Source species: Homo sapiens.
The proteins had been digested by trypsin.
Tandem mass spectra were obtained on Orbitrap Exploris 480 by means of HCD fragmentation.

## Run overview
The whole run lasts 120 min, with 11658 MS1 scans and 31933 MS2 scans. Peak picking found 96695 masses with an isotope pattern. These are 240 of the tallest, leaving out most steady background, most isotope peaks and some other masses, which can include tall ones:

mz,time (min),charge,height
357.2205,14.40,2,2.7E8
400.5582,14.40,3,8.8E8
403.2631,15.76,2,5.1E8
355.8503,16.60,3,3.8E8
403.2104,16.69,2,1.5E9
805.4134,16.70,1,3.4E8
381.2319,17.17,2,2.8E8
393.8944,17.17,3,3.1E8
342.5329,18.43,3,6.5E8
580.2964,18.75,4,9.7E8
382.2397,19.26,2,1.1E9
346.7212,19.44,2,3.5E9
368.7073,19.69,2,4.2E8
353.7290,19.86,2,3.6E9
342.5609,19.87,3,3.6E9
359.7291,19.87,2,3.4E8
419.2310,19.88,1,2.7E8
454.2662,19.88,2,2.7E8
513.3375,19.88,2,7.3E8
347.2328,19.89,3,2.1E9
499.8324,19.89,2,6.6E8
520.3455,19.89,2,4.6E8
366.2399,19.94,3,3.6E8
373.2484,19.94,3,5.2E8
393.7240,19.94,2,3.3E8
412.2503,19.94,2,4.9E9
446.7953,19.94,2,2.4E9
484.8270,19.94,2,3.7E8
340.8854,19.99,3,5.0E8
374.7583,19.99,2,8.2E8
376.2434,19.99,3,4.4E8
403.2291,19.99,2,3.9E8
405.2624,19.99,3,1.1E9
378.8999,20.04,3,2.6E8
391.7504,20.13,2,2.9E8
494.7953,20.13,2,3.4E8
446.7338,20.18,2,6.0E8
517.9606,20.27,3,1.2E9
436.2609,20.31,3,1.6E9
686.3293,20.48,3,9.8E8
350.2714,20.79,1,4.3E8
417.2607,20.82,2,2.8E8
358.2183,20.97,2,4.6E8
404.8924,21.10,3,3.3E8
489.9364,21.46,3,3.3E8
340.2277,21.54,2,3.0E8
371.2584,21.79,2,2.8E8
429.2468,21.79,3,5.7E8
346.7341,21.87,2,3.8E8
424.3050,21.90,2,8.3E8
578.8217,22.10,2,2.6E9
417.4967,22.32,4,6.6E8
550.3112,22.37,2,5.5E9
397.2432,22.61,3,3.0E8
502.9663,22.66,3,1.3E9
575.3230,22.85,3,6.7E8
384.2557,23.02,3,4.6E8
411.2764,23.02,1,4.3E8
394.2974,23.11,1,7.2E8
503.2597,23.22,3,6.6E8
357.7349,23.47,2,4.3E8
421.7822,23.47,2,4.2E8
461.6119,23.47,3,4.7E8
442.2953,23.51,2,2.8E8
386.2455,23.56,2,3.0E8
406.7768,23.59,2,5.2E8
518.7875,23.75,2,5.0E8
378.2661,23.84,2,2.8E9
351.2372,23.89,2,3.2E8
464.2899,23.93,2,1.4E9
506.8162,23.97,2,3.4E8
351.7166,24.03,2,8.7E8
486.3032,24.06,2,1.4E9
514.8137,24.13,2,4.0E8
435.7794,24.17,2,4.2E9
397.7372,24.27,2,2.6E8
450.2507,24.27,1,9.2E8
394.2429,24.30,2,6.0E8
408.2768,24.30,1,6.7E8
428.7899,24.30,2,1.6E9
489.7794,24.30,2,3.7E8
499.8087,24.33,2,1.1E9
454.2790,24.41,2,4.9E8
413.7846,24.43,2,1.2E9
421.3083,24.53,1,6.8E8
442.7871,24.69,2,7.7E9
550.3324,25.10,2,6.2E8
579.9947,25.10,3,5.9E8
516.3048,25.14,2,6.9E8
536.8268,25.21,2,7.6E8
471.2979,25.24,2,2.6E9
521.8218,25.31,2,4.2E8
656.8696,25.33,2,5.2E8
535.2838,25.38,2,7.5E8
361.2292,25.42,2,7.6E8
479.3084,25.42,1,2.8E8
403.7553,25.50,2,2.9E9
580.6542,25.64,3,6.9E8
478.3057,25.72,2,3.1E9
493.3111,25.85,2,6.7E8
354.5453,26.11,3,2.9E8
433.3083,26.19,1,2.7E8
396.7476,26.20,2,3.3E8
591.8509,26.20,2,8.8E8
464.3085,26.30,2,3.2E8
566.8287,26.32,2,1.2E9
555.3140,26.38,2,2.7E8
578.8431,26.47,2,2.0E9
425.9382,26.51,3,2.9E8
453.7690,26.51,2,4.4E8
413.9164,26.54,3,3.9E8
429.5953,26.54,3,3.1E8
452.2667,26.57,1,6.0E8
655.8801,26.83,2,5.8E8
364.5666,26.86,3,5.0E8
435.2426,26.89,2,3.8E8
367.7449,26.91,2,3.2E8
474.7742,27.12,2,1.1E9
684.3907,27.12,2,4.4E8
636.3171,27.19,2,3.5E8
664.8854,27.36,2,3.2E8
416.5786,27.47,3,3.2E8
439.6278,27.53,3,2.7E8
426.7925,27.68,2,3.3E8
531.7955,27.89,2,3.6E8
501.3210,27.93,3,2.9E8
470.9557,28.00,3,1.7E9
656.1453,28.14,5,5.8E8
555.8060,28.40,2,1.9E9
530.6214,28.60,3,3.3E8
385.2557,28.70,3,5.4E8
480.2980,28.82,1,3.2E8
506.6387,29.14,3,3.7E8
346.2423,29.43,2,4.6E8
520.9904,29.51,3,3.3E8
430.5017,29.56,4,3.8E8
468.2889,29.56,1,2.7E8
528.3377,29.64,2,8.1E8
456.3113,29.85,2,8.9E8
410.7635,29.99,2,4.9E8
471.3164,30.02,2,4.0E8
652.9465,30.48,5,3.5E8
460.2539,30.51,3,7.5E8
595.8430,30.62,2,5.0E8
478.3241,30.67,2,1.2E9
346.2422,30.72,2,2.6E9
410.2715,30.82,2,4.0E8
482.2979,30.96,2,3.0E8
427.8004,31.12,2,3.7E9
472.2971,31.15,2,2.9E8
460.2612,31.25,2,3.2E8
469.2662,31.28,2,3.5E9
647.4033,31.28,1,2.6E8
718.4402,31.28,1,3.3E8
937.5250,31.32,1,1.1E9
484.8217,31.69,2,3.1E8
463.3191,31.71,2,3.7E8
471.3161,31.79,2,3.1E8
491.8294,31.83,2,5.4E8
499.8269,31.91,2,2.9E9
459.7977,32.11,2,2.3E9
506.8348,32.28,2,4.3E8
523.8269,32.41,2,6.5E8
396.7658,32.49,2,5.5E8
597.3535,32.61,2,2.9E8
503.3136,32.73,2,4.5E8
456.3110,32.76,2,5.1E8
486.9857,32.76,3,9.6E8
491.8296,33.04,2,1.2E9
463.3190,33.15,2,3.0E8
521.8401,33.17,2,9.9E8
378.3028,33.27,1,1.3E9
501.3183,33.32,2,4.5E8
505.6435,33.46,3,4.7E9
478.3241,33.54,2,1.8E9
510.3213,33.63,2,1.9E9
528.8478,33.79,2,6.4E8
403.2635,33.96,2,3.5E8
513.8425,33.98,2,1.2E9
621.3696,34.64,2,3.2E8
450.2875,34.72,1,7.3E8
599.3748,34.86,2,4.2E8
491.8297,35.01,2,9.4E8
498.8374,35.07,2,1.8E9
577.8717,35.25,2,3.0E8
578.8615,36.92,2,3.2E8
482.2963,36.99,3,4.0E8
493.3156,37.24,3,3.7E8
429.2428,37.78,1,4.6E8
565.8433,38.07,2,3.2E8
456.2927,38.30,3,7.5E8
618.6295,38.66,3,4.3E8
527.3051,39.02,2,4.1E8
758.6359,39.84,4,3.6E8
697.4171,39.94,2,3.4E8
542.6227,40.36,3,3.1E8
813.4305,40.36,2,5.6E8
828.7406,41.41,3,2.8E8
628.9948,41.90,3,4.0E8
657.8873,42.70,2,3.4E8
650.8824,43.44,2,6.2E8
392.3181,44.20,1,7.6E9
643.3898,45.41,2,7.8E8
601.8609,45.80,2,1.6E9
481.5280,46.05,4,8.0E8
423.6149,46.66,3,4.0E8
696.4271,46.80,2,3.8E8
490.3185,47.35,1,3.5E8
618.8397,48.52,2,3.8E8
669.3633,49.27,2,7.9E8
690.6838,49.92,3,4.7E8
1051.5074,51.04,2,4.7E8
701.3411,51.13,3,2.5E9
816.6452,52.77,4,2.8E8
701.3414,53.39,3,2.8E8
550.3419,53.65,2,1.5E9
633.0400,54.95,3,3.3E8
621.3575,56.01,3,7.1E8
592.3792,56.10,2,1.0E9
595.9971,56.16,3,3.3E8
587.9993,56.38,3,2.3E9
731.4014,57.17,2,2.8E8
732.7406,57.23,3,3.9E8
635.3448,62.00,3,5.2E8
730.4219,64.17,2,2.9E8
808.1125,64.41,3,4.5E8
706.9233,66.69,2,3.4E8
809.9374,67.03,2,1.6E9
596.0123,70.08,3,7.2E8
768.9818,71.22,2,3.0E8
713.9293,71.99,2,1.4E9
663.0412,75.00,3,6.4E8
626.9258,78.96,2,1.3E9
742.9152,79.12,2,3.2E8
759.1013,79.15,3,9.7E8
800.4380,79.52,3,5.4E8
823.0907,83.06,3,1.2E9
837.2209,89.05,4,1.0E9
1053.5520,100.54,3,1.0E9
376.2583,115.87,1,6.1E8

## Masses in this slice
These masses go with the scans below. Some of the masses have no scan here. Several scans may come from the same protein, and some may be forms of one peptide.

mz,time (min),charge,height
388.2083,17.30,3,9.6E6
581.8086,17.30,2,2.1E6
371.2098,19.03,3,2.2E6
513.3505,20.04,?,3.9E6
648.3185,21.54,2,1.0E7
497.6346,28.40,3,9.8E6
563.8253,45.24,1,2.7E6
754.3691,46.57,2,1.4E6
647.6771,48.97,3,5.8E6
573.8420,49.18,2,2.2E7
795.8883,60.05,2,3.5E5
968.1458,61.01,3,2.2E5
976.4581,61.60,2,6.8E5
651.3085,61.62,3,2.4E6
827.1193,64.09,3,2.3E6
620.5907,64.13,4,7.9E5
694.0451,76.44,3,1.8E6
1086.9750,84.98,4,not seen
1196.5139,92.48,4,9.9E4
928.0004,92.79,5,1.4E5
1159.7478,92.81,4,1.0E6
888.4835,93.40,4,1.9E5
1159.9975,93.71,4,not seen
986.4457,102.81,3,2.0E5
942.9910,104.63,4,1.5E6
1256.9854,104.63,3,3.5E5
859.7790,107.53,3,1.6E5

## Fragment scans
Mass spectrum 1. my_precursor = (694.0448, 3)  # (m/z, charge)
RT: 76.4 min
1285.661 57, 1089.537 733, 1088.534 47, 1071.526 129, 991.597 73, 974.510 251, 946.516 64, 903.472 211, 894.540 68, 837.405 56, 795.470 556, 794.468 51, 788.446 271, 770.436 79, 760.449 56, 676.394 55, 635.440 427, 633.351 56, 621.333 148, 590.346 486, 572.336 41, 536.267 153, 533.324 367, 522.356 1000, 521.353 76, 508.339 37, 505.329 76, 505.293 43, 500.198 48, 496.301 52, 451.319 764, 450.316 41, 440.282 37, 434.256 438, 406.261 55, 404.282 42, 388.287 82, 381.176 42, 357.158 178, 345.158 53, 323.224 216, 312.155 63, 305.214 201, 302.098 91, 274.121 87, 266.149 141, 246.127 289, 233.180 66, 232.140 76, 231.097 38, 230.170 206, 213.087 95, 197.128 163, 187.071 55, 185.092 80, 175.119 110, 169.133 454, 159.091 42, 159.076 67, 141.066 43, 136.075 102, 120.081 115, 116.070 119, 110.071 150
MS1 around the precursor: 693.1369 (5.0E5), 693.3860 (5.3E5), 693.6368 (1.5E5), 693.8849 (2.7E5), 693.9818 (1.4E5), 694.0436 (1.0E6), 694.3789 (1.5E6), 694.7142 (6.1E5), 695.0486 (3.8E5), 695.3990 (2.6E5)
What each peak is:
451.319 → y1 +K(tmtpro)
522.356 → y2 +A
635.440 → y3 +L
795.470 → y4 +C(cam)
894.540 → y5 +V
991.597 → y6 +P
496.301 → y6(2+)
434.256 → b1 +(tmtpro)-E
533.324 → b2 +V
590.346 → b3 +G
788.446 → b5 +PT
903.472 → b6 +N(deam)
974.510 → b7 +A
1089.537 → b8 +D
1285.661 → b10 +PV
572.336 → b3-H2O
770.436 → b5-H2O
1071.526 → b8-H2O
406.261 → a1
505.329 → a2
760.449 → a5
946.516 → a7
159.076 → int(N(deam)A-CO)
169.133 → int(PV-CO)
185.092 → int(DP-CO)
187.071 → int(N(deam)A)
197.128 → int(PV)
213.087 → int(DP)
246.127 → int(C(cam)L-CO)
274.121 → int(C(cam)L)
302.098 → int(N(deam)AD)
312.155 → int(DPV)
345.158 → int(C(cam)LA)
357.158 → int(PVC(cam))
500.198 → int(PTN(deam)AD)
305.214 → tag ion
Best match: (tmtpro)-EVGPTN(deam)ADPVC(cam)LAK(tmtpro)
Probability correct: 99%
Competing matches: none found
From: Ceruloplasmin (CP, P00450)

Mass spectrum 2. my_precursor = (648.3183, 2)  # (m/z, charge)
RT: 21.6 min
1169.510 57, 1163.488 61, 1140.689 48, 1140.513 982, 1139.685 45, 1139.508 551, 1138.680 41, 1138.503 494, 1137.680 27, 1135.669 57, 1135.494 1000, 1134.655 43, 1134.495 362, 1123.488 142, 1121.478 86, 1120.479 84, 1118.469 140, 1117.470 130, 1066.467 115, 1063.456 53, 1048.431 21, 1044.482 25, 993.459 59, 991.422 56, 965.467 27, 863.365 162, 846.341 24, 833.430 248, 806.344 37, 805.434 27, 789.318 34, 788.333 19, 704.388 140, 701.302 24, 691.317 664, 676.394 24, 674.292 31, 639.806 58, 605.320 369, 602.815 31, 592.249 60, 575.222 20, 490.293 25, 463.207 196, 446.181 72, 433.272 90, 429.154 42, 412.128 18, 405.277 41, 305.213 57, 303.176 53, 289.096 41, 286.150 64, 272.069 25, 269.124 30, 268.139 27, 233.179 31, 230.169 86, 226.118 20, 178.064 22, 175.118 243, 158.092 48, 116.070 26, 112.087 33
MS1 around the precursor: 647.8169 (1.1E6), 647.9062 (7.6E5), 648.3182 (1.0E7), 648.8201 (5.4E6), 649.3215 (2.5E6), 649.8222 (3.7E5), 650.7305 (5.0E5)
What each peak is:
175.118 → y1 +R
303.176 → y2 +Q
463.207 → y3 +C(cam)
592.249 → y4 +E
691.317 → y5 +V
806.344 → y6 +D
863.365 → y7 +G
433.272 → b1 +(tmtpro)-Q
490.293 → b2 +G
605.320 → b3 +D
704.388 → b4 +V
833.430 → b5 +E
993.459 → b6 +C(cam)
158.092 → y1-NH3
286.150 → y2-NH3
446.181 → y3-NH3
575.222 → y4-NH3
674.292 → y5-NH3
788.333 → y6-H2O
789.318 → y6-NH3
846.341 → y7-NH3
405.277 → a1
676.394 → a4
805.434 → a5
965.467 → a6
639.806 → parent-NH3(2+)
112.087 → immonium R-NH3
305.213 → tag ion
Best match: (tmtpro)-QGDVEC(cam)QR
Probability correct: 99%
Competing matches: none found
From: Complement component C6 (C6, P13671)

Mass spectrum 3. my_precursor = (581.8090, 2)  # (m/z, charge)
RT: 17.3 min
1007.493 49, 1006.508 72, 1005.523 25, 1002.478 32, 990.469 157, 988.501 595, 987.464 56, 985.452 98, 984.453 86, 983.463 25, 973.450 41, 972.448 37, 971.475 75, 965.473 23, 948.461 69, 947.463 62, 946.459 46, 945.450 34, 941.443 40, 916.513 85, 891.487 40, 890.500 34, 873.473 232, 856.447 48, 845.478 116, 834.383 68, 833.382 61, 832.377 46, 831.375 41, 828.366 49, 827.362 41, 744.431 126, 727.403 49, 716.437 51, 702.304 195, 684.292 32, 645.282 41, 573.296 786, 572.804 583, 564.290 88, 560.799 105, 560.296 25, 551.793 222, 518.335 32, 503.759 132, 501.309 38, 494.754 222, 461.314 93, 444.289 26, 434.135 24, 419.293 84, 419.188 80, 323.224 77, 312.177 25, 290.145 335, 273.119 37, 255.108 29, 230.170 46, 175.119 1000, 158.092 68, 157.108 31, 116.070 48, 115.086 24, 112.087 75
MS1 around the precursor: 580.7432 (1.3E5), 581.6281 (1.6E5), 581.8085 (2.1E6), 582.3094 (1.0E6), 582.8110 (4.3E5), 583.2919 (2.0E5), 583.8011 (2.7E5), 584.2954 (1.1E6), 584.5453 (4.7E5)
What each peak is:
175.119 → y1 +R
290.145 → y2 +D
419.188 → y3 +E
645.282 → y5 +PE
702.304 → y6 +G
461.314 → b1 +(tmtpro)-R
518.335 → b2 +G
744.431 → b4 +PE
873.473 → b5 +E
988.501 → b6 +D
494.754 → b6(2+)
157.108 → y1-H2O
158.092 → y1-NH3
273.119 → y2-NH3
684.292 → y6-H2O
501.309 → b2-NH3
727.403 → b4-NH3
856.447 → b5-NH3
971.475 → b6-NH3
716.437 → a4
845.478 → a5
572.804 → parent-H2O(2+)
573.296 → parent-NH3(2+)
112.087 → immonium R-NH3
Best match: (tmtpro)-RGPEEDR
Probability correct: 95%
Competing matches: none found
From: Eukaryotic translation initiation factor 3 subunit A (EIF3A, Q14152)

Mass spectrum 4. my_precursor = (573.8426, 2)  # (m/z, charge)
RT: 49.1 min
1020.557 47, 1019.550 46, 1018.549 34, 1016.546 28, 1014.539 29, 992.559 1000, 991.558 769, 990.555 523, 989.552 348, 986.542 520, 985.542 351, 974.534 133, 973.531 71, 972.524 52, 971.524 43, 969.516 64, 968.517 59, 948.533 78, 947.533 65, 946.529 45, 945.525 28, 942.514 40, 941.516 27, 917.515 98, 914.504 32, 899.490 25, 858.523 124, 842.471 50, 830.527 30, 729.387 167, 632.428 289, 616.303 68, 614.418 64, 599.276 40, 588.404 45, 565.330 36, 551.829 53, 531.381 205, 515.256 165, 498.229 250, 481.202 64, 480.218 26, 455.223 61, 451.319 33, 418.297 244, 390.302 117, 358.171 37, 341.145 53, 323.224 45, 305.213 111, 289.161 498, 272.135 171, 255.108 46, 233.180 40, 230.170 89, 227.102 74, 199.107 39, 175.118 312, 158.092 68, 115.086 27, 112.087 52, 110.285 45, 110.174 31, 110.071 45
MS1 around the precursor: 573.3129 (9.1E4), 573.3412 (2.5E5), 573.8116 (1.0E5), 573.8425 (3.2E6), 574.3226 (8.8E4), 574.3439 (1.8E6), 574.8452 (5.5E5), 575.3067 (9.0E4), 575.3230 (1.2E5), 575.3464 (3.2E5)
What each peak is:
175.118 → y1 +R
289.161 → y2 +N
515.256 → y4 +PE
616.303 → y5 +T
729.387 → y6 +L
418.297 → b1 +(tmtpro)-I
531.381 → b2 +L
632.428 → b3 +T
858.523 → b5 +PE
158.092 → y1-NH3
272.135 → y2-NH3
498.229 → y4-NH3
599.276 → y5-NH3
614.418 → b3-H2O
390.302 → a1
830.527 → a5
565.330 → parent-NH3(2+)
341.145 → int(PEN)
112.087 → immonium R-NH3
305.213 → tag ion
Best match: (tmtpro)-ILTPENR
Probability correct: 98%
Competing matches: none found
From: EGF-containing fibulin-like extracellular matrix protein 1 (EFEMP1, Q12805) (or a close relative)

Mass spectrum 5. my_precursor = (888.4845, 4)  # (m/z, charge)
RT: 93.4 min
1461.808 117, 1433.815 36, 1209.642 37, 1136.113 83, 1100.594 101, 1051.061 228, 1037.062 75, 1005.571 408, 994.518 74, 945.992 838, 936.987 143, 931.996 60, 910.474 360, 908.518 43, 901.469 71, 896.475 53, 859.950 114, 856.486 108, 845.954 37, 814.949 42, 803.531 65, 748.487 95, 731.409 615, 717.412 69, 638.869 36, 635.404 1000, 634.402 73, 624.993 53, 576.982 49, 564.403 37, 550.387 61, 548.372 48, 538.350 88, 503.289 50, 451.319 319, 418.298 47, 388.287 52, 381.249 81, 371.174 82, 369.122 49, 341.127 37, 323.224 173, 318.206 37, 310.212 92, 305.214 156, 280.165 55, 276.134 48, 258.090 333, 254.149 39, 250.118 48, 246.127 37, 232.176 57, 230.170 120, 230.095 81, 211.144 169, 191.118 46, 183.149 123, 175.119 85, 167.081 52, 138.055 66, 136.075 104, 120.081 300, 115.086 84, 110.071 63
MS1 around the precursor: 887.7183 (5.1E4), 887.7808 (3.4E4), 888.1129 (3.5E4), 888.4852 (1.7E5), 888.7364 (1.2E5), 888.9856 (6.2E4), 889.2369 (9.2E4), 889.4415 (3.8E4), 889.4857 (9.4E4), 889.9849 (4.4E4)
What each peak is:
451.319 → y1 +K(tmtpro)
538.350 → y2 +S
635.404 → y3 +P
318.206 → y3(2+)
748.487 → y4 +I
908.518 → y5 +C(cam)
1005.571 → y6 +P
503.289 → y6(2+)
638.869 → b9(2+)
1461.808 → b11 +GQ
731.409 → b11(2+)
859.950 → b13(2+) +PC(cam)
910.474 → b14(2+) +T
945.992 → b15(2+) +A
994.518 → b16(2+) +P
1051.061 → b17(2+) +L
1100.594 → b18(2+) +V
1136.113 → b19(2+) +A
1209.642 → b20(2+) +F
901.469 → b14-H2O(2+)
936.987 → b15-H2O(2+)
1433.815 → a11
183.149 → int(PL-CO)
211.144 → int(PL)
230.095 → int(PC(cam)-CO)
258.090 → int(PC(cam))
276.134 → int(QF)
310.212 → int(PLV)
371.174 → int(PC(cam)I)
381.249 → int(APLV)
120.081 → immonium F
305.214 → tag ion
Best match: (tmtpro)-SVLRPSQFGGQPC(cam)TAPLVAFQPC(cam)IPSK(tmtpro)
Probability correct: 99%
Competing matches: none found
From: Complement component C6 (C6, P13671)

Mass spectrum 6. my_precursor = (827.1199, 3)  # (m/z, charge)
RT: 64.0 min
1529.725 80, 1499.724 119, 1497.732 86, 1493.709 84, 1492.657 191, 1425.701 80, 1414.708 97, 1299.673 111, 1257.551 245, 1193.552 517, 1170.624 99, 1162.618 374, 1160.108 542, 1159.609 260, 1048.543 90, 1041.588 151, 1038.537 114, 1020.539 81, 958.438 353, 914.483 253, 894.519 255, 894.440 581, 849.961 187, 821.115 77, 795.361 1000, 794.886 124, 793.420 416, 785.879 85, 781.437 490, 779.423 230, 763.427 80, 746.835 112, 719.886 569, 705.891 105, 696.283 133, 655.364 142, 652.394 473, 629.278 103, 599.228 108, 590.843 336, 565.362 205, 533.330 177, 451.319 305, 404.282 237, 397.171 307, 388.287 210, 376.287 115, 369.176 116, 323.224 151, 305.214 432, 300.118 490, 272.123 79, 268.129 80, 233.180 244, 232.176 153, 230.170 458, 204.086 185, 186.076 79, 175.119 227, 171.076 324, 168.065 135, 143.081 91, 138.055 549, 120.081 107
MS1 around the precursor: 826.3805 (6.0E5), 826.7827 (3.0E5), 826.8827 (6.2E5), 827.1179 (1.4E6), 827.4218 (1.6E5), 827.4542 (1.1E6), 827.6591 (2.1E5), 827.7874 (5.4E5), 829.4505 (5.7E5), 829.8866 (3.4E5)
What each peak is:
451.319 → y1 +K(tmtpro)
565.362 → y2 +N
652.394 → y3 +S
781.437 → y4 +E
894.519 → y5 +I
1041.588 → y6 +F
1170.624 → y7 +E
1299.673 → y8 +E
1414.708 → y9 +D
1529.725 → y10 +D
1038.537 → y12(2+) +NK(tmtpro)
404.282 → b1 +(tmtpro)-V
533.330 → b4(2+) +NK(tmtpro)D
590.843 → b5(2+) +D
655.364 → b6(2+) +E
719.886 → b7(2+) +E
793.420 → b8(2+) +F
849.961 → b9(2+) +I
914.483 → b10(2+) +E
763.427 → y4-H2O
376.287 → a1
821.115 → parent-H2O(3+)
120.081 → immonium F
305.214 → tag ion
Best match: (tmtpro)-VNK(tmtpro)DDEEFIESNK(tmtpro)
Probability correct: 99%
Competing matches: none found
From: Ceruloplasmin (CP, P00450)

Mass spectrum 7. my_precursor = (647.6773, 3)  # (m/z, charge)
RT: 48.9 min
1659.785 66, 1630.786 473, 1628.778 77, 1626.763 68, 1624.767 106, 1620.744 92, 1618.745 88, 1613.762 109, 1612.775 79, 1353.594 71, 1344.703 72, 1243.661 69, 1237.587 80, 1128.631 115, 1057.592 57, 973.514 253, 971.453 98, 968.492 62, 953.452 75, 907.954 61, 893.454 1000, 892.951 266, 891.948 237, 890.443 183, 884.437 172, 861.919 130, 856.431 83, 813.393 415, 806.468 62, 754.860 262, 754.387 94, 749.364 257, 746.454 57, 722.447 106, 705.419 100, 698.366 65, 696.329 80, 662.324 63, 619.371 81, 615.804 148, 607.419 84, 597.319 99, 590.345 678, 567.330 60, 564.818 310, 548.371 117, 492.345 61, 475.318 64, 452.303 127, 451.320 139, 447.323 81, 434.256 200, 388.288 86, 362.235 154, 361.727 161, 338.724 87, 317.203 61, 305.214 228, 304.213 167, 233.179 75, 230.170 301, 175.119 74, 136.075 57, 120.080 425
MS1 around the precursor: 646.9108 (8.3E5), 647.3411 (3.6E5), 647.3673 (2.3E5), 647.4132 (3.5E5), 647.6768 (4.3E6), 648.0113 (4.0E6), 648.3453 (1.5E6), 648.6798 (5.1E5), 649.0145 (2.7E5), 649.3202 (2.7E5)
What each peak is:
451.320 → y1 +K(tmtpro)
607.419 → y2 +R
304.213 → y2(2+)
722.447 → y3 +N(deam)
361.727 → y3(2+)
1057.592 → y6 +SFT
1128.631 → y7 +A
564.818 → y7(2+)
1243.661 → y8 +D
1344.703 → y9 +T
754.387 → y10(2+) +Y
434.256 → b1 +(tmtpro)-E
597.319 → b2 +Y
698.366 → b3 +T
813.393 → b4 +D
884.437 → b5 +A
971.453 → b6 +S
705.419 → y3-NH3
806.468 → y4-NH3
953.452 → b6-H2O
856.431 → a5
120.080 → immonium F
136.075 → immonium Y
305.214 → tag ion
Best match: (tmtpro)-EYTDASFTN(deam)RK(tmtpro)
Probability correct: 99%
Competing matches: none found
From: Ceruloplasmin (CP, P00450)

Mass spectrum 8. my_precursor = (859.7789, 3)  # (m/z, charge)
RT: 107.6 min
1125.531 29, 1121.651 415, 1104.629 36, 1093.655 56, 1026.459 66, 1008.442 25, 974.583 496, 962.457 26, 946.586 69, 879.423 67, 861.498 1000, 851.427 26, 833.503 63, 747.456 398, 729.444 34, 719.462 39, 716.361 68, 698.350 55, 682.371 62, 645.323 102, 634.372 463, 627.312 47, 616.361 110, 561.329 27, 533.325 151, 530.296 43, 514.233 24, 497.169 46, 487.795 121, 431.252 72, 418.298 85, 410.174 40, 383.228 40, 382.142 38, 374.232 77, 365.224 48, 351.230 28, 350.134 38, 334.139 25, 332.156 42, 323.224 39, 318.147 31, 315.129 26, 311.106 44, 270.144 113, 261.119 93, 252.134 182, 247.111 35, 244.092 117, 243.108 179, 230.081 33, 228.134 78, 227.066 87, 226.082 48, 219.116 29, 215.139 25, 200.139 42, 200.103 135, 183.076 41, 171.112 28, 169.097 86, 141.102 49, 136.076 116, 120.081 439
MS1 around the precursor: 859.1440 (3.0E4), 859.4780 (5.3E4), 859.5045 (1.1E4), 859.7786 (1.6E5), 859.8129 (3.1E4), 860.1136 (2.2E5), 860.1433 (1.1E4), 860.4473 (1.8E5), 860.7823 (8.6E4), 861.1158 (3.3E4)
What each peak is:
261.119 → y2 +QN
332.156 → y3 +A
418.298 → b1 +(tmtpro)-I
533.325 → b2 +D
634.372 → b3 +T
747.456 → b4 +I
861.498 → b5 +N
974.583 → b6 +L
1121.651 → b7 +F
243.108 → y2-H2O
244.092 → y2-NH3
315.129 → y3-NH3
616.361 → b3-H2O
729.444 → b4-H2O
1104.629 → b7-NH3
719.462 → a4
833.503 → a5
946.586 → a6
1093.655 → a7
141.102 → int(PA-CO)
169.097 → int(PA)
171.112 → int(VA)
200.103 → int(AQ)
200.139 → int(IN-CO)
215.139 → int(TI)
219.116 → int(M(ox)V-CO)
228.134 → int(IN)
247.111 → int(M(ox)V)
252.134 → int(PAT-H2O)
270.144 → int(PAT)
311.106 → int(YM(ox))
318.147 → int(M(ox)VA)
334.139 → int(FDA)
350.134 → int(DAY)
382.142 → int(AYM(ox))
383.228 → int(PATL)
410.174 → int(YM(ox)V)
497.169 → int(DAYM(ox))
530.296 → int(PATLF)
645.323 → int(PATLFD)
120.081 → immonium F
136.076 → immonium Y
Best match: (tmtpro)-IDTINLFPATLFDAYM(ox)VAQN
Probability correct: 65%
Competing matches: (tmtpro)-IDTINLFP(ox)ATLFDAYMVAQN - 25%
From: Ceruloplasmin (CP, P00450)

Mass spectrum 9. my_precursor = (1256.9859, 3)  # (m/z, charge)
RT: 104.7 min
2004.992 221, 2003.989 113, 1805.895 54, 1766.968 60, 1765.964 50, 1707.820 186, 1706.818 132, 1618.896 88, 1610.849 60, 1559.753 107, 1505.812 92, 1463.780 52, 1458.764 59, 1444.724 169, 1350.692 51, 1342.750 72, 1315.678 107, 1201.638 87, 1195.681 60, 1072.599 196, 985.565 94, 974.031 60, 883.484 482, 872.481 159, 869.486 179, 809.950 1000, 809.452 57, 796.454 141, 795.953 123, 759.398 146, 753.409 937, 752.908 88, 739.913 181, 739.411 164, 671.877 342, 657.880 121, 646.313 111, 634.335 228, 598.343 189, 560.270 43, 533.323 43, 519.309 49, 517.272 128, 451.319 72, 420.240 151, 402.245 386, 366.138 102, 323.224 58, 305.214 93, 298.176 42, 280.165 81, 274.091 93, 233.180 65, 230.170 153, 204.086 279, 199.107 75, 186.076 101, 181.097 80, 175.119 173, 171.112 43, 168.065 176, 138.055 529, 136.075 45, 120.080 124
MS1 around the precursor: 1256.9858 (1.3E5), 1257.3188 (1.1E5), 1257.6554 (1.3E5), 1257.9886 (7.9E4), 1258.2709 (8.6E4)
What each peak is:
175.119 → y1 +R
402.245 → y3 +NI
517.272 → y4 +D
646.313 → y5 +E
759.398 → y6 +L
872.481 → y7 +L
985.565 → y8 +L
1072.599 → y9 +S
1201.638 → y10 +E
1315.678 → y11 +N
1444.724 → y12 +E
1559.753 → y13 +D
1706.818 → y14 +F
1805.895 → y15 +V
2003.989 → y17 +PT
420.240 → b1 +(tmtpro)-D
519.309 → b2 +V
634.335 → b3 +D
1195.681 → b5 +K(tmtpro)E
598.343 → b5(2+)
1342.750 → b6 +F
671.877 → b6(2+)
1505.812 → b7 +Y
753.409 → b7(2+)
1618.896 → b8 +L
809.950 → b8(2+)
1765.964 → b9 +F
883.484 → b9(2+)
171.112 → int(PT-CO)
181.097 → int(PT-H2O)
199.107 → int(PT)
280.165 → int(PTV-H2O)
298.176 → int(PTV)
560.270 → int(PTVFD)
120.080 → immonium F
136.075 → immonium Y
305.214 → tag ion
1707.820 → y14+i
1766.968 → b9+i
2004.992 → y17+i
Best match: (tmtpro)-DVDK(tmtpro)EFYLFPTVFDENESLLLEDNIR
Probability correct: 99%
Competing matches: none found
From: Ceruloplasmin (CP, P00450)

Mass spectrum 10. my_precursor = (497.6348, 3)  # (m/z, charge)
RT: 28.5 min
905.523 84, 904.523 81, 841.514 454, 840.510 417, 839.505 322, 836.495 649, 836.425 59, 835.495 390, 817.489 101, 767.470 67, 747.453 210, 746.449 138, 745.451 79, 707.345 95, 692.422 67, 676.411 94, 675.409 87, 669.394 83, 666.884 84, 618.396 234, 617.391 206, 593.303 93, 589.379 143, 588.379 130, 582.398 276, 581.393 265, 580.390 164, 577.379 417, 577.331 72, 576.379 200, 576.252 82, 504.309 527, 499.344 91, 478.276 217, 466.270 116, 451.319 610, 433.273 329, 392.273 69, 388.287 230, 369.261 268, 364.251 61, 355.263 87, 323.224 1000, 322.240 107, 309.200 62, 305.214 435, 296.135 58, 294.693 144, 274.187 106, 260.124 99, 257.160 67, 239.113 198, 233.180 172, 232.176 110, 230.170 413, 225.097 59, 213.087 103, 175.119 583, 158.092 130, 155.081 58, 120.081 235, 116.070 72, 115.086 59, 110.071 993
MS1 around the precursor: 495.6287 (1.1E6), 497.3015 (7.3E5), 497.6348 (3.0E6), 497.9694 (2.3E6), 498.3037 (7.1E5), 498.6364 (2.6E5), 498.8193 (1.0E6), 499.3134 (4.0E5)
What each peak is:
451.319 → y1 +K(tmtpro)
588.379 → y2 +H
294.693 → y2(2+)
675.409 → y3 +S
746.449 → y4 +A
433.273 → b1 +(tmtpro)-Q
504.309 → b2 +A
617.391 → b3 +I
745.451 → b4 +Q
296.135 → int(ASH)
110.071 → immonium H
305.214 → tag ion
Best match: (tmtpro)-QAIQASHK(tmtpro)
Probability correct: 99%
Competing matches: none found
From: Complement component C6 (C6, P13671)

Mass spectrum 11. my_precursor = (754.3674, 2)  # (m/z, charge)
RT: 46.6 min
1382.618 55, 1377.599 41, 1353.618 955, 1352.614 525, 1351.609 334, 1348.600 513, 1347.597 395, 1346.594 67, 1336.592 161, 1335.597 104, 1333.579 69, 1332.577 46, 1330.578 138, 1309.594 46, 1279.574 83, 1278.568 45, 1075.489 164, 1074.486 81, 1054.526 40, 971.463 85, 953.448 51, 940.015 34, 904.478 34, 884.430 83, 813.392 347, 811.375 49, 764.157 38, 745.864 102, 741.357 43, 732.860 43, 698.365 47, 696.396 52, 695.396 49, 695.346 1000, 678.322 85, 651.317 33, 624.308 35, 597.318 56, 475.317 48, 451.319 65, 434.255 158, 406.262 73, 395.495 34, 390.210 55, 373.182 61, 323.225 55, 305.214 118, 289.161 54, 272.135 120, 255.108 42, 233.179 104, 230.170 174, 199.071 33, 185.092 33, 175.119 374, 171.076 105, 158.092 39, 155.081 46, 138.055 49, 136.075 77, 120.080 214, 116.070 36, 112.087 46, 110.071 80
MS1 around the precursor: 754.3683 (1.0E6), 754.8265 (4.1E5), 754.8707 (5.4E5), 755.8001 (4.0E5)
Compared with scan 7, the neutral mass is about 433.29 Da lighter. Recurring here: that scan's b1, b2, b3, b4, b5 and b6. Moved by the same mass: that scan's y3 to 289.161 (y2 here), y6 to 624.308 (y5 here), y7 to 695.346 (y6 here).
What each peak is:
175.119 → y1 +R
289.161 → y2 +N
390.210 → y3 +T
624.308 → y5 +SF
695.346 → y6 +A
1074.486 → y9 +YTD
434.255 → b1 +(tmtpro)-E
597.318 → b2 +Y
698.365 → b3 +T
813.392 → b4 +D
884.430 → b5 +A
971.463 → b6 +S
158.092 → y1-NH3
272.135 → y2-NH3
373.182 → y3-NH3
678.322 → y6-NH3
953.448 → b6-H2O
406.262 → a1
112.087 → immonium R-NH3
120.080 → immonium F
136.075 → immonium Y
305.214 → tag ion
Best match: (tmtpro)-EYTDASFTNR
Probability correct: 99%
Competing matches: none found
From: Ceruloplasmin (CP, P00450)

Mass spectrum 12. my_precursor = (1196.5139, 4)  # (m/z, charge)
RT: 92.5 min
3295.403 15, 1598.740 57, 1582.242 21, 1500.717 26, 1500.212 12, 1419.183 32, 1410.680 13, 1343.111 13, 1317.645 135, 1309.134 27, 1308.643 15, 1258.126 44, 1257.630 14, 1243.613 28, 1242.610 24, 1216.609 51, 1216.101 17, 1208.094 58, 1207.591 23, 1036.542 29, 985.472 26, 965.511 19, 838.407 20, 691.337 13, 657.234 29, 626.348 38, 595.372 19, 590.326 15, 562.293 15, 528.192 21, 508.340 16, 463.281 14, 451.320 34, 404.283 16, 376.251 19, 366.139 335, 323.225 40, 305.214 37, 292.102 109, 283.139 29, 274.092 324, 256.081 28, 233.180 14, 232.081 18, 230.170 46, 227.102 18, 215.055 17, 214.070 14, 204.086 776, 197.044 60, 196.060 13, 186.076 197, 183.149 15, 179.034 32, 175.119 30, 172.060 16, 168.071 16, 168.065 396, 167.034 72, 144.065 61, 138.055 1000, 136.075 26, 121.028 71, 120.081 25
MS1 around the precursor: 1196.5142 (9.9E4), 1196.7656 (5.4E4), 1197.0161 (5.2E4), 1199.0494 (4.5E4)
What each peak is:
175.119 → y1 +R
562.293 → y5
691.337 → y6 +E
838.407 → y7 +F
985.472 → y8 +F
1242.610 → y11 +SAV
1598.740 → y15
138.055 → ox HexNAc fragment
144.065 → ox HexNAc fragment
168.065 → ox HexNAc-2H2O
186.076 → ox HexNAc-H2O
204.086 → ox HexNAc
274.092 → ox NeuAc-H2O
292.102 → ox NeuAc
366.139 → ox HexHexNAc
528.192 → ox Hex2HexNAc
657.234 → ox HexHexNAcNeuAc
1216.101 → Y0(2+)
1317.645 → Y1(2+)
1419.183 → Y2(2+)
1500.212 → Y3(2+)
120.081 → immonium F
305.214 → tag ion
1243.613 → y11+i
1500.717 → Y3(2+)+i
Best match: (tmtpro)-ENLTAPGSDSAVFFEQGTTR with an N-glycan of about 2352 Da, composition not settled
Probability correct: 90%
Competing matches: none found
From: Ceruloplasmin (CP, P00450)

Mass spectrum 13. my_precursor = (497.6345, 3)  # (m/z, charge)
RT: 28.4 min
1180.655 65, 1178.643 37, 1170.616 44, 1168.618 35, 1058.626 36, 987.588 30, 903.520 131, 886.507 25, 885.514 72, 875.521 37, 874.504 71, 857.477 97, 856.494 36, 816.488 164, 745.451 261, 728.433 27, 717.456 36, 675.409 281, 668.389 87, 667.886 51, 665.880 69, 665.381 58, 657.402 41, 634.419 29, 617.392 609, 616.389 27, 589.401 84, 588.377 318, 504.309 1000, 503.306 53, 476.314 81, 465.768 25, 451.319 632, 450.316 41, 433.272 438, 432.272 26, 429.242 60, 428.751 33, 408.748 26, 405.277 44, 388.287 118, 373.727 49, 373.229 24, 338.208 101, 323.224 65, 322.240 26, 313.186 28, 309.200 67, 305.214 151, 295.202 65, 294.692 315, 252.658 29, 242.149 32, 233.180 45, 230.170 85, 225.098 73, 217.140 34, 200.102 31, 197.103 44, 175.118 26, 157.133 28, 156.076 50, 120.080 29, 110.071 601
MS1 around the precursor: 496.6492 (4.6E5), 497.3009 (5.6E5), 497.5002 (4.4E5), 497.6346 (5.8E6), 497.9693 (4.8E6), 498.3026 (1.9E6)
Same precursor as scan 10 and at about the same time. Shared peaks include that scan's b1, b2, b3, b4, y1, y2, y2(2+) and y3.
What each peak is:
451.319 → y1 +K(tmtpro)
588.377 → y2 +H
294.692 → y2(2+)
675.409 → y3 +S
338.208 → y3(2+)
373.727 → y4(2+) +A
874.504 → y5 +Q
987.588 → y6 +I
1058.626 → y7 +A
433.272 → b1 +(tmtpro)-Q
504.309 → b2 +A
617.392 → b3 +I
745.451 → b4 +Q
816.488 → b5 +A
903.520 → b6 +S
657.402 → y3-H2O
728.433 → y4-H2O
856.494 → y5-H2O
857.477 → y5-NH3
428.751 → y5-H2O(2+)
429.242 → y5-NH3(2+)
885.514 → b6-H2O
405.277 → a1
476.314 → a2
589.401 → a3
717.456 → a4
875.521 → a6
197.103 → int(SH-CO)
200.102 → int(QA)
225.098 → int(SH)
242.149 → int(IQ)
313.186 → int(AIQ)
110.071 → immonium H
305.214 → tag ion
Best match: (tmtpro)-QAIQASHK(tmtpro)
Probability correct: 99%
Competing matches: none found
From: Complement component C6 (C6, P13671)

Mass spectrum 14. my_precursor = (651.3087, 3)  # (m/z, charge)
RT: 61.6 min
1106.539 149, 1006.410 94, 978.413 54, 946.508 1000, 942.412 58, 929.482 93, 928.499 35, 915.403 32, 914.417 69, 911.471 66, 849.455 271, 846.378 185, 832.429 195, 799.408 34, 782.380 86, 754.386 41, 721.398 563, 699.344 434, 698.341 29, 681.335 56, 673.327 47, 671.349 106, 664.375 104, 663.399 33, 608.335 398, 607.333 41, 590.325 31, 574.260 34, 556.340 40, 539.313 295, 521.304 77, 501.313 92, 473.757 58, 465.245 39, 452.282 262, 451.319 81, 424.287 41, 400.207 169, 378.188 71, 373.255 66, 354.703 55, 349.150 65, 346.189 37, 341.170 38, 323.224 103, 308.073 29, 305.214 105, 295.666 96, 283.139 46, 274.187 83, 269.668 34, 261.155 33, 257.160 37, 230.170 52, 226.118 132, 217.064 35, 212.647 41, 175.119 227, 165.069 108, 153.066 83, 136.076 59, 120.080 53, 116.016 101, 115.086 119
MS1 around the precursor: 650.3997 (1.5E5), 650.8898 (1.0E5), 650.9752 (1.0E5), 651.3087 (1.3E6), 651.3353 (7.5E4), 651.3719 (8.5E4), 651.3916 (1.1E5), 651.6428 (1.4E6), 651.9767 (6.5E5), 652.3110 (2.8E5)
What each peak is:
175.119 → y1 +R
274.187 → y2 +V
373.255 → y3 +V
501.313 → y4 +Q
664.375 → y5 +Y
721.398 → y6 +G
849.455 → y7 +Q
946.508 → y8 +P
473.757 → y8(2+)
1106.539 → y9 +C(cam)
452.282 → b1 +(tmtpro)-F
539.313 → b2 +S
699.344 → b3 +C(cam)
846.378 → b4 +M(ox)
1006.410 → b5 +C(cam)
257.160 → y2-NH3
832.429 → y7-NH3
929.482 → y8-NH3
465.245 → y8-NH3(2+)
521.304 → b2-H2O
681.335 → b3-H2O
782.380 → b4-CH4SO
942.412 → b5-CH4SO
424.287 → a1
671.349 → a3
978.413 → a5
226.118 → int(PQ)
283.139 → int(PQG)
308.073 → int(C(cam)M(ox))
349.150 → int(QGY)
574.260 → int(PQGYQ)
673.327 → int(PQGYQV)
120.080 → immonium F
136.076 → immonium Y
305.214 → tag ion
Best match: (tmtpro)-FSC(cam)M(ox)C(cam)PQGYQVVR
Probability correct: 99%
Competing matches: none found
From: EGF-containing fibulin-like extracellular matrix protein 1 (EFEMP1, Q12805)

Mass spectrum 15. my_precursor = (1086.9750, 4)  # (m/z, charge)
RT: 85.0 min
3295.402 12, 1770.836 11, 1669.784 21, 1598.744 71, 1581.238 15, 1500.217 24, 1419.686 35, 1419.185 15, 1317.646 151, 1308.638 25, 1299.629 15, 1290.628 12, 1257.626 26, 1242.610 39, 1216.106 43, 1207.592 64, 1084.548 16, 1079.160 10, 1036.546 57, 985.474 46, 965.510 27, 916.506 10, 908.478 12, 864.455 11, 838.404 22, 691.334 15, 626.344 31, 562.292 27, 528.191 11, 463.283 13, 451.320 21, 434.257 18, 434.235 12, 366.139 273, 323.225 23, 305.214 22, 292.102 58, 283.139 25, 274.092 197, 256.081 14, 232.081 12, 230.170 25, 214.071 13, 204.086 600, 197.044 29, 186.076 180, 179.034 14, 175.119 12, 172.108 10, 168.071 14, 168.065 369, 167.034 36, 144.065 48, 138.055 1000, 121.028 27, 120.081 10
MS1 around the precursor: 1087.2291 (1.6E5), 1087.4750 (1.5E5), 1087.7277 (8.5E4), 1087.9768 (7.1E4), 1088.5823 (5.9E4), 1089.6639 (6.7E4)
What each peak is:
175.119 → y1 +R
434.235 → y4 +GTT
562.292 → y5 +Q
691.334 → y6 +E
838.404 → y7 +F
985.474 → y8 +F
1084.548 → y9 +V
1242.610 → y11 +SA
1598.744 → y15
1669.784 → y16 +A
1770.836 → y17 +T
434.257 → b1 +(tmtpro)-E
138.055 → ox HexNAc fragment
144.065 → ox HexNAc fragment
168.065 → ox HexNAc-2H2O
186.076 → ox HexNAc-H2O
204.086 → ox HexNAc
274.092 → ox NeuAc-H2O
292.102 → ox NeuAc
366.139 → ox HexHexNAc
528.191 → ox Hex2HexNAc
1216.106 → Y0(2+)
1317.646 → Y1(2+)
1419.185 → Y2(2+)
1500.217 → Y3(2+)
1581.238 → Y4(2+)
120.081 → immonium F
305.214 → tag ion
1419.686 → Y2(2+)+i
Best match: (tmtpro)-EN(HexNAc4Hex5NeuAc1)LTAPGSDSAVFFEQGTTR
Probability correct: 90%
Competing matches: none found
From: Ceruloplasmin (CP, P00450)

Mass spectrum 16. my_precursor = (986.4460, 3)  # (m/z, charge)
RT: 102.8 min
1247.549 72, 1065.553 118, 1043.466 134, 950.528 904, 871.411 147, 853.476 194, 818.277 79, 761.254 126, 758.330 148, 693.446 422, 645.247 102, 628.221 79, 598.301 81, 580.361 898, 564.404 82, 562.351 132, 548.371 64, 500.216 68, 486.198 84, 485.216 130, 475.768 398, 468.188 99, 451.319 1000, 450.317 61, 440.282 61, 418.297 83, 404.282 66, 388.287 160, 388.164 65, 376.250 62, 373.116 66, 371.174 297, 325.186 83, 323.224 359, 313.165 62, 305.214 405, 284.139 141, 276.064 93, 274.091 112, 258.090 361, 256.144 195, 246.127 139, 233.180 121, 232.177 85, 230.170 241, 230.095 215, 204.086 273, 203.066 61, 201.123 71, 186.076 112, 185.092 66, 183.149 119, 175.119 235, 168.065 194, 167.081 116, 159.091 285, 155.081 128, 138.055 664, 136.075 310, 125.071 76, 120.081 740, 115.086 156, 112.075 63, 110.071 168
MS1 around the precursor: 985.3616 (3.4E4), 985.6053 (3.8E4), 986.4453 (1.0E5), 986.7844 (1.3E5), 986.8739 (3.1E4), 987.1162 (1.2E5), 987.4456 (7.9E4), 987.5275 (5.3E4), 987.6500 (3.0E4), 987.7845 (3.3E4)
What each peak is:
451.319 → y1 +K(tmtpro)
580.361 → y2 +E
693.446 → y3 +I
853.476 → y4 +C(cam)
950.528 → y5 +P
475.768 → y5(2+)
1065.553 → y6 +D
258.090 → b2 +C(cam)P
371.174 → b3 +I
485.216 → b4 +N
645.247 → b5 +C(cam)
758.330 → b6 +L
871.411 → b7 +L
1043.466 → b9 +GD
1247.549 → b11 +FG
562.351 → y2-H2O
468.188 → b4-NH3
628.221 → b5-NH3
230.095 → a2
155.081 → int(GP)
203.066 → int(SD)
256.144 → int(PW-CO)
276.064 → int(DC(cam))
284.139 → int(PW)
325.186 → int(PIN)
373.116 → int(C(cam)DP)
388.164 → int(INC(cam))
486.198 → int(PWSD)
500.216 → int(PC(cam)IE)
598.301 → int(PINC(cam)L)
761.254 → int(PWSDC(cam)D)
120.081 → immonium F
159.091 → immonium W
305.214 → tag ion
Best match: C(cam)PINC(cam)LLGDFGPWSDC(cam)DPC(cam)IEK(tmtpro)
Probability correct: 99%
Competing matches: none found
From: Complement component C6 (C6, P13671)

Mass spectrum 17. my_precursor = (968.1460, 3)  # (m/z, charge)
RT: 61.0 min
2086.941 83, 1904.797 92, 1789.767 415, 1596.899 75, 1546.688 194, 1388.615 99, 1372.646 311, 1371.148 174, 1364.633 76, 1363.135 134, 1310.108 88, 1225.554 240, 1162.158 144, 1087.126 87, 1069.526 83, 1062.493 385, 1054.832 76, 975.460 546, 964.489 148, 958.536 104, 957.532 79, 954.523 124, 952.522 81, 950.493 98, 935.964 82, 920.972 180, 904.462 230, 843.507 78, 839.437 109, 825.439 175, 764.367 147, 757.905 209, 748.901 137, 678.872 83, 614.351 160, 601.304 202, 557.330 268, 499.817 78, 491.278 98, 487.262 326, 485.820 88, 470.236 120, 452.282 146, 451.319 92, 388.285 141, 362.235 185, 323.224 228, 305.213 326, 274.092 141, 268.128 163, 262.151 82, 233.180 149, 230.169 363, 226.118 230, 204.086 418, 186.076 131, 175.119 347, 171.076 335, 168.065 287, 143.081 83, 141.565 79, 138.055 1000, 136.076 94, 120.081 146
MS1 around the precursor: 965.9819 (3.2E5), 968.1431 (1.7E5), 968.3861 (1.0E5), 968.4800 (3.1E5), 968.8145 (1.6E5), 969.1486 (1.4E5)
What each peak is:
175.119 → y1 +R
262.151 → y2 +S
487.262 → y4 +PQ
601.304 → y5 +N
764.367 → y6 +Y
975.460 → y8 +PN
1062.493 → y9 +S
1225.554 → y10 +Y
1388.615 → y11 +Y
1546.688 → y13 +GT
1789.767 → y15 +NE
1904.797 → y16 +N(deam)
452.282 → b1 +(tmtpro)-F
499.817 → b3(2+) +NK(tmtpro)
557.330 → b4(2+) +N(deam)
614.351 → b5(2+) +N
678.872 → b6(2+) +E
757.905 → b8(2+) +GT
839.437 → b9(2+) +Y
920.972 → b10(2+) +Y
964.489 → b11(2+) +S
470.236 → y4-NH3
748.901 → b8-H2O(2+)
226.118 → int(PQ)
120.081 → immonium F
136.076 → immonium Y
305.213 → tag ion
Best match: (tmtpro)-FNK(tmtpro)N(deam)NEGTYYSPNYNPQSR
Probability correct: 98%
Competing matches: none found
From: Ceruloplasmin (CP, P00450)

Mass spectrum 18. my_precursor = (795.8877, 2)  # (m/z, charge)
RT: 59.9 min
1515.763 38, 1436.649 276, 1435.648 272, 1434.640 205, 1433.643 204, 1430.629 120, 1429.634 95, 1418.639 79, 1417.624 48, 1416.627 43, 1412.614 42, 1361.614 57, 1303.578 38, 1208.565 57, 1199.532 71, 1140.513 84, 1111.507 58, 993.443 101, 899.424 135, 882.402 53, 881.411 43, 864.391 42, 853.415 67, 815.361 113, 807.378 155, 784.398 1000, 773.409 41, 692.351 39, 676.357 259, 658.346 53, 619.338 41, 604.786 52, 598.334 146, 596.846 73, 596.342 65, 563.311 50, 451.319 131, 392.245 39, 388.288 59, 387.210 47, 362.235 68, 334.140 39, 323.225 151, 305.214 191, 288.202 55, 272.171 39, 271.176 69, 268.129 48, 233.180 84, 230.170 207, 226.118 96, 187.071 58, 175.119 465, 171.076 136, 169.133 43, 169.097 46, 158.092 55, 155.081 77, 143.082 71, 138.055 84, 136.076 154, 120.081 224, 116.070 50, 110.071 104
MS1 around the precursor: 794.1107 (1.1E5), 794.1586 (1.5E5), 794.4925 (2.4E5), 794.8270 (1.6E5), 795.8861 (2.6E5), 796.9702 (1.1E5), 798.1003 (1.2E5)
What each peak is:
175.119 → y1 +R
288.202 → y2 +L
598.334 → y4 +FY
784.398 → y6 +GE
899.424 → y7 +N(deam)
1199.532 → y10 +GNE
392.245 → b1 +(tmtpro)-S
563.311 → b3 +GN
692.351 → b4 +E
807.378 → b5 +N(deam)
993.443 → b7 +GE
1140.513 → b8 +F
1303.578 → b9 +Y
158.092 → y1-NH3
271.176 → y2-NH3
881.411 → y7-H2O
882.402 → y7-NH3
187.071 → int(GE)
334.140 → int(GEF)
120.081 → immonium F
136.076 → immonium Y
305.214 → tag ion
Best match: (tmtpro)-SGNEN(deam)GEFYLR
Probability correct: 99%
Competing matches: none found
From: EGF-containing fibulin-like extracellular matrix protein 1 (EFEMP1, Q12805)

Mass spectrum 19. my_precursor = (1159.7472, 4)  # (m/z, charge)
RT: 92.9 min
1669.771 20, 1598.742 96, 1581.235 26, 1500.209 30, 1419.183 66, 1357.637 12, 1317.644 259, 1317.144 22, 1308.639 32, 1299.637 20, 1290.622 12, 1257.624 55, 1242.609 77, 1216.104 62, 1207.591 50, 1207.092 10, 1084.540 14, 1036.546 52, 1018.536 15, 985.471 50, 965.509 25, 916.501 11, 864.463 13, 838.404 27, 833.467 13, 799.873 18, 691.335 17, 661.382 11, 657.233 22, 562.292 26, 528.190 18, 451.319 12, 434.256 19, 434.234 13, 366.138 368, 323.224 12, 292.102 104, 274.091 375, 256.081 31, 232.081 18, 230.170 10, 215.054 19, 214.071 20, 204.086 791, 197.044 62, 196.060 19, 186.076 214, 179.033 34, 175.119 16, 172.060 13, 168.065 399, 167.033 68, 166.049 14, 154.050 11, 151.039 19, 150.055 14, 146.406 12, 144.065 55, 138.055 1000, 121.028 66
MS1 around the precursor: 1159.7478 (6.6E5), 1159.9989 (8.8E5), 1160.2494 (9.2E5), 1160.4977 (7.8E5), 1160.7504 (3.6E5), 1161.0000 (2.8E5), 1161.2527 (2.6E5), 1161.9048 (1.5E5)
What each peak is:
175.119 → y1 +R
434.234 → y4 +GTT
562.292 → y5 +Q
691.335 → y6 +E
838.404 → y7 +F
985.471 → y8 +F
1084.540 → y9 +V
1242.609 → y11 +SA
1357.637 → y12 +D
1598.742 → y15 +PGS
799.873 → y15(2+)
1669.771 → y16 +A
434.256 → b1 +(tmtpro)-E
661.382 → b3 +NL
833.467 → b5 +TA
138.055 → ox HexNAc fragment
144.065 → ox HexNAc fragment
168.065 → ox HexNAc-2H2O
186.076 → ox HexNAc-H2O
204.086 → ox HexNAc
274.091 → ox NeuAc-H2O
292.102 → ox NeuAc
366.138 → ox HexHexNAc
528.190 → ox Hex2HexNAc
657.233 → ox HexHexNAcNeuAc
1216.104 → Y0(2+)
1317.644 → Y1(2+)
1419.183 → Y2(2+)
1500.209 → Y3(2+)
1581.235 → Y4(2+)
Best match: (tmtpro)-EN(HexNAc4Hex5NeuAc2)LTAPGSDSAVFFEQGTTR
Probability correct: 90%
Competing matches: none found
From: Ceruloplasmin (CP, P00450)

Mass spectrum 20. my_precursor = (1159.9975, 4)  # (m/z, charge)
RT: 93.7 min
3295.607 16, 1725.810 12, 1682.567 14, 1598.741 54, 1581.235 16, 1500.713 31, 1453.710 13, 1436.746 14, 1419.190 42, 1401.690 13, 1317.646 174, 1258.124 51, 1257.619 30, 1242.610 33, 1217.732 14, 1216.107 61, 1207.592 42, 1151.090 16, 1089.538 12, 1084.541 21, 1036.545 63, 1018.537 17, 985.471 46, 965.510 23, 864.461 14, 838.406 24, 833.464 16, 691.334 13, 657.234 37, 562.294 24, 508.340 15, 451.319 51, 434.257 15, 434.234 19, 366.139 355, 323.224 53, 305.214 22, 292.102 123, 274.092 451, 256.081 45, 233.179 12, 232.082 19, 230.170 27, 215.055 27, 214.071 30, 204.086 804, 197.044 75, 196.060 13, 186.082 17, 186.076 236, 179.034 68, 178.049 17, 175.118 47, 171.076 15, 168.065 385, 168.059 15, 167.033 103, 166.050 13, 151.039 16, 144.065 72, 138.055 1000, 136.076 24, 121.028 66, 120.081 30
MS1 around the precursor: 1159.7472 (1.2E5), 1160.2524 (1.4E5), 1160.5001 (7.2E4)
What each peak is:
175.118 → y1 +R
434.234 → y4 +GTT
562.294 → y5 +Q
691.334 → y6 +E
838.406 → y7 +F
985.471 → y8 +F
1084.541 → y9 +V
1242.610 → y11 +SA
1598.741 → y15
434.257 → b1 +(tmtpro)-E
833.464 → b5
138.055 → ox HexNAc fragment
144.065 → ox HexNAc fragment
168.065 → ox HexNAc-2H2O
186.076 → ox HexNAc-H2O
204.086 → ox HexNAc
274.092 → ox NeuAc-H2O
292.102 → ox NeuAc
366.139 → ox HexHexNAc
657.234 → ox HexHexNAcNeuAc
1216.107 → Y0(2+)
1317.646 → Y1(2+)
1419.190 → Y2(2+)
1581.235 → Y4(2+)
120.081 → immonium F
305.214 → tag ion
Best match: (tmtpro)-EN(HexNAc4Hex5NeuAc2)LTAPGSDSAVFFEQGTTR picked at isotope +1
Probability correct: 90%
Competing matches: none found
From: Ceruloplasmin (CP, P00450)

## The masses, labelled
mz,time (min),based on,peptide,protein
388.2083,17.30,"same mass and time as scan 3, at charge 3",(tmtpro)-RGPEEDR,EIF3A
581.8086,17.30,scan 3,(tmtpro)-RGPEEDR,EIF3A
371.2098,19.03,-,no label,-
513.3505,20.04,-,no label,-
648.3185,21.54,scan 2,(tmtpro)-QGDVEC(cam)QR,C6
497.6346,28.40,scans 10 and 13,(tmtpro)-QAIQASHK(tmtpro),C6
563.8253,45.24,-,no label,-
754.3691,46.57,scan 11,(tmtpro)-EYTDASFTNR,CP
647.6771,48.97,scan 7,(tmtpro)-EYTDASFTN(deam)RK(tmtpro),CP
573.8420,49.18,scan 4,(tmtpro)-ILTPENR,EFEMP1 (or a close relative)
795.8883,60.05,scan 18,(tmtpro)-SGNEN(deam)GEFYLR,EFEMP1
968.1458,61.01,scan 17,(tmtpro)-FNK(tmtpro)N(deam)NEGTYYSPNYNPQSR,CP
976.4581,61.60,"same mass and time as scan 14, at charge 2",(tmtpro)-FSC(cam)M(ox)C(cam)PQGYQVVR,EFEMP1
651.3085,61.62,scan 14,(tmtpro)-FSC(cam)M(ox)C(cam)PQGYQVVR,EFEMP1
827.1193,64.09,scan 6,(tmtpro)-VNK(tmtpro)DDEEFIESNK(tmtpro),CP
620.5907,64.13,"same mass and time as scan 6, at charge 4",(tmtpro)-VNK(tmtpro)DDEEFIESNK(tmtpro),CP
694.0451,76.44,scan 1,(tmtpro)-EVGPTN(deam)ADPVC(cam)LAK(tmtpro),CP
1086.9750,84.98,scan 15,(tmtpro)-EN(HexNAc4Hex5NeuAc1)LTAPGSDSAVFFEQGTTR,CP
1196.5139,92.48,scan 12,"(tmtpro)-ENLTAPGSDSAVFFEQGTTR with an N-glycan of about 2352 Da, composition not settled",CP
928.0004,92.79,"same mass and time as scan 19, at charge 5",(tmtpro)-EN(HexNAc4Hex5NeuAc2)LTAPGSDSAVFFEQGTTR,CP
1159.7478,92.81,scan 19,(tmtpro)-EN(HexNAc4Hex5NeuAc2)LTAPGSDSAVFFEQGTTR,CP
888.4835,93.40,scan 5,(tmtpro)-SVLRPSQFGGQPC(cam)TAPLVAFQPC(cam)IPSK(tmtpro),C6
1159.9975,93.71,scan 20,(tmtpro)-EN(HexNAc4Hex5NeuAc2)LTAPGSDSAVFFEQGTTR picked at isotope +1,CP
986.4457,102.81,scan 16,C(cam)PINC(cam)LLGDFGPWSDC(cam)DPC(cam)IEK(tmtpro),C6
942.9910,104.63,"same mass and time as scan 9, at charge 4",(tmtpro)-DVDK(tmtpro)EFYLFPTVFDENESLLLEDNIR,CP
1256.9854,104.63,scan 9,(tmtpro)-DVDK(tmtpro)EFYLFPTVFDENESLLLEDNIR,CP
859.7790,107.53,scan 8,(tmtpro)-IDTINLFPATLFDAYM(ox)VAQN (site uncertain),CP

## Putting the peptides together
- Scans 1, 6, 7, 8, 9, 11, 12, 15, 17, 19 and 20: 8 peptides of Ceruloplasmin (CP, P00450). These scans cover residues 311-330, 396-415, 427-437, 482-500, 524-537, 573-598 and 945-957 of its 1065 residues.
- Scans 2, 5, 10, 13 and 16: 4 peptides of Complement component C6 (C6, P13671). These scans cover residues 78-99, 105-131, 301-308 and 694-701 of its 934 residues.
- Scans 4, 14 and 18: 3 peptides of EGF-containing fibulin-like extracellular matrix protein 1 (EFEMP1, Q12805). These scans cover residues 316-328, 370-376 and 430-440 of its 493 residues. 1 of the peptides could also come from a close relative.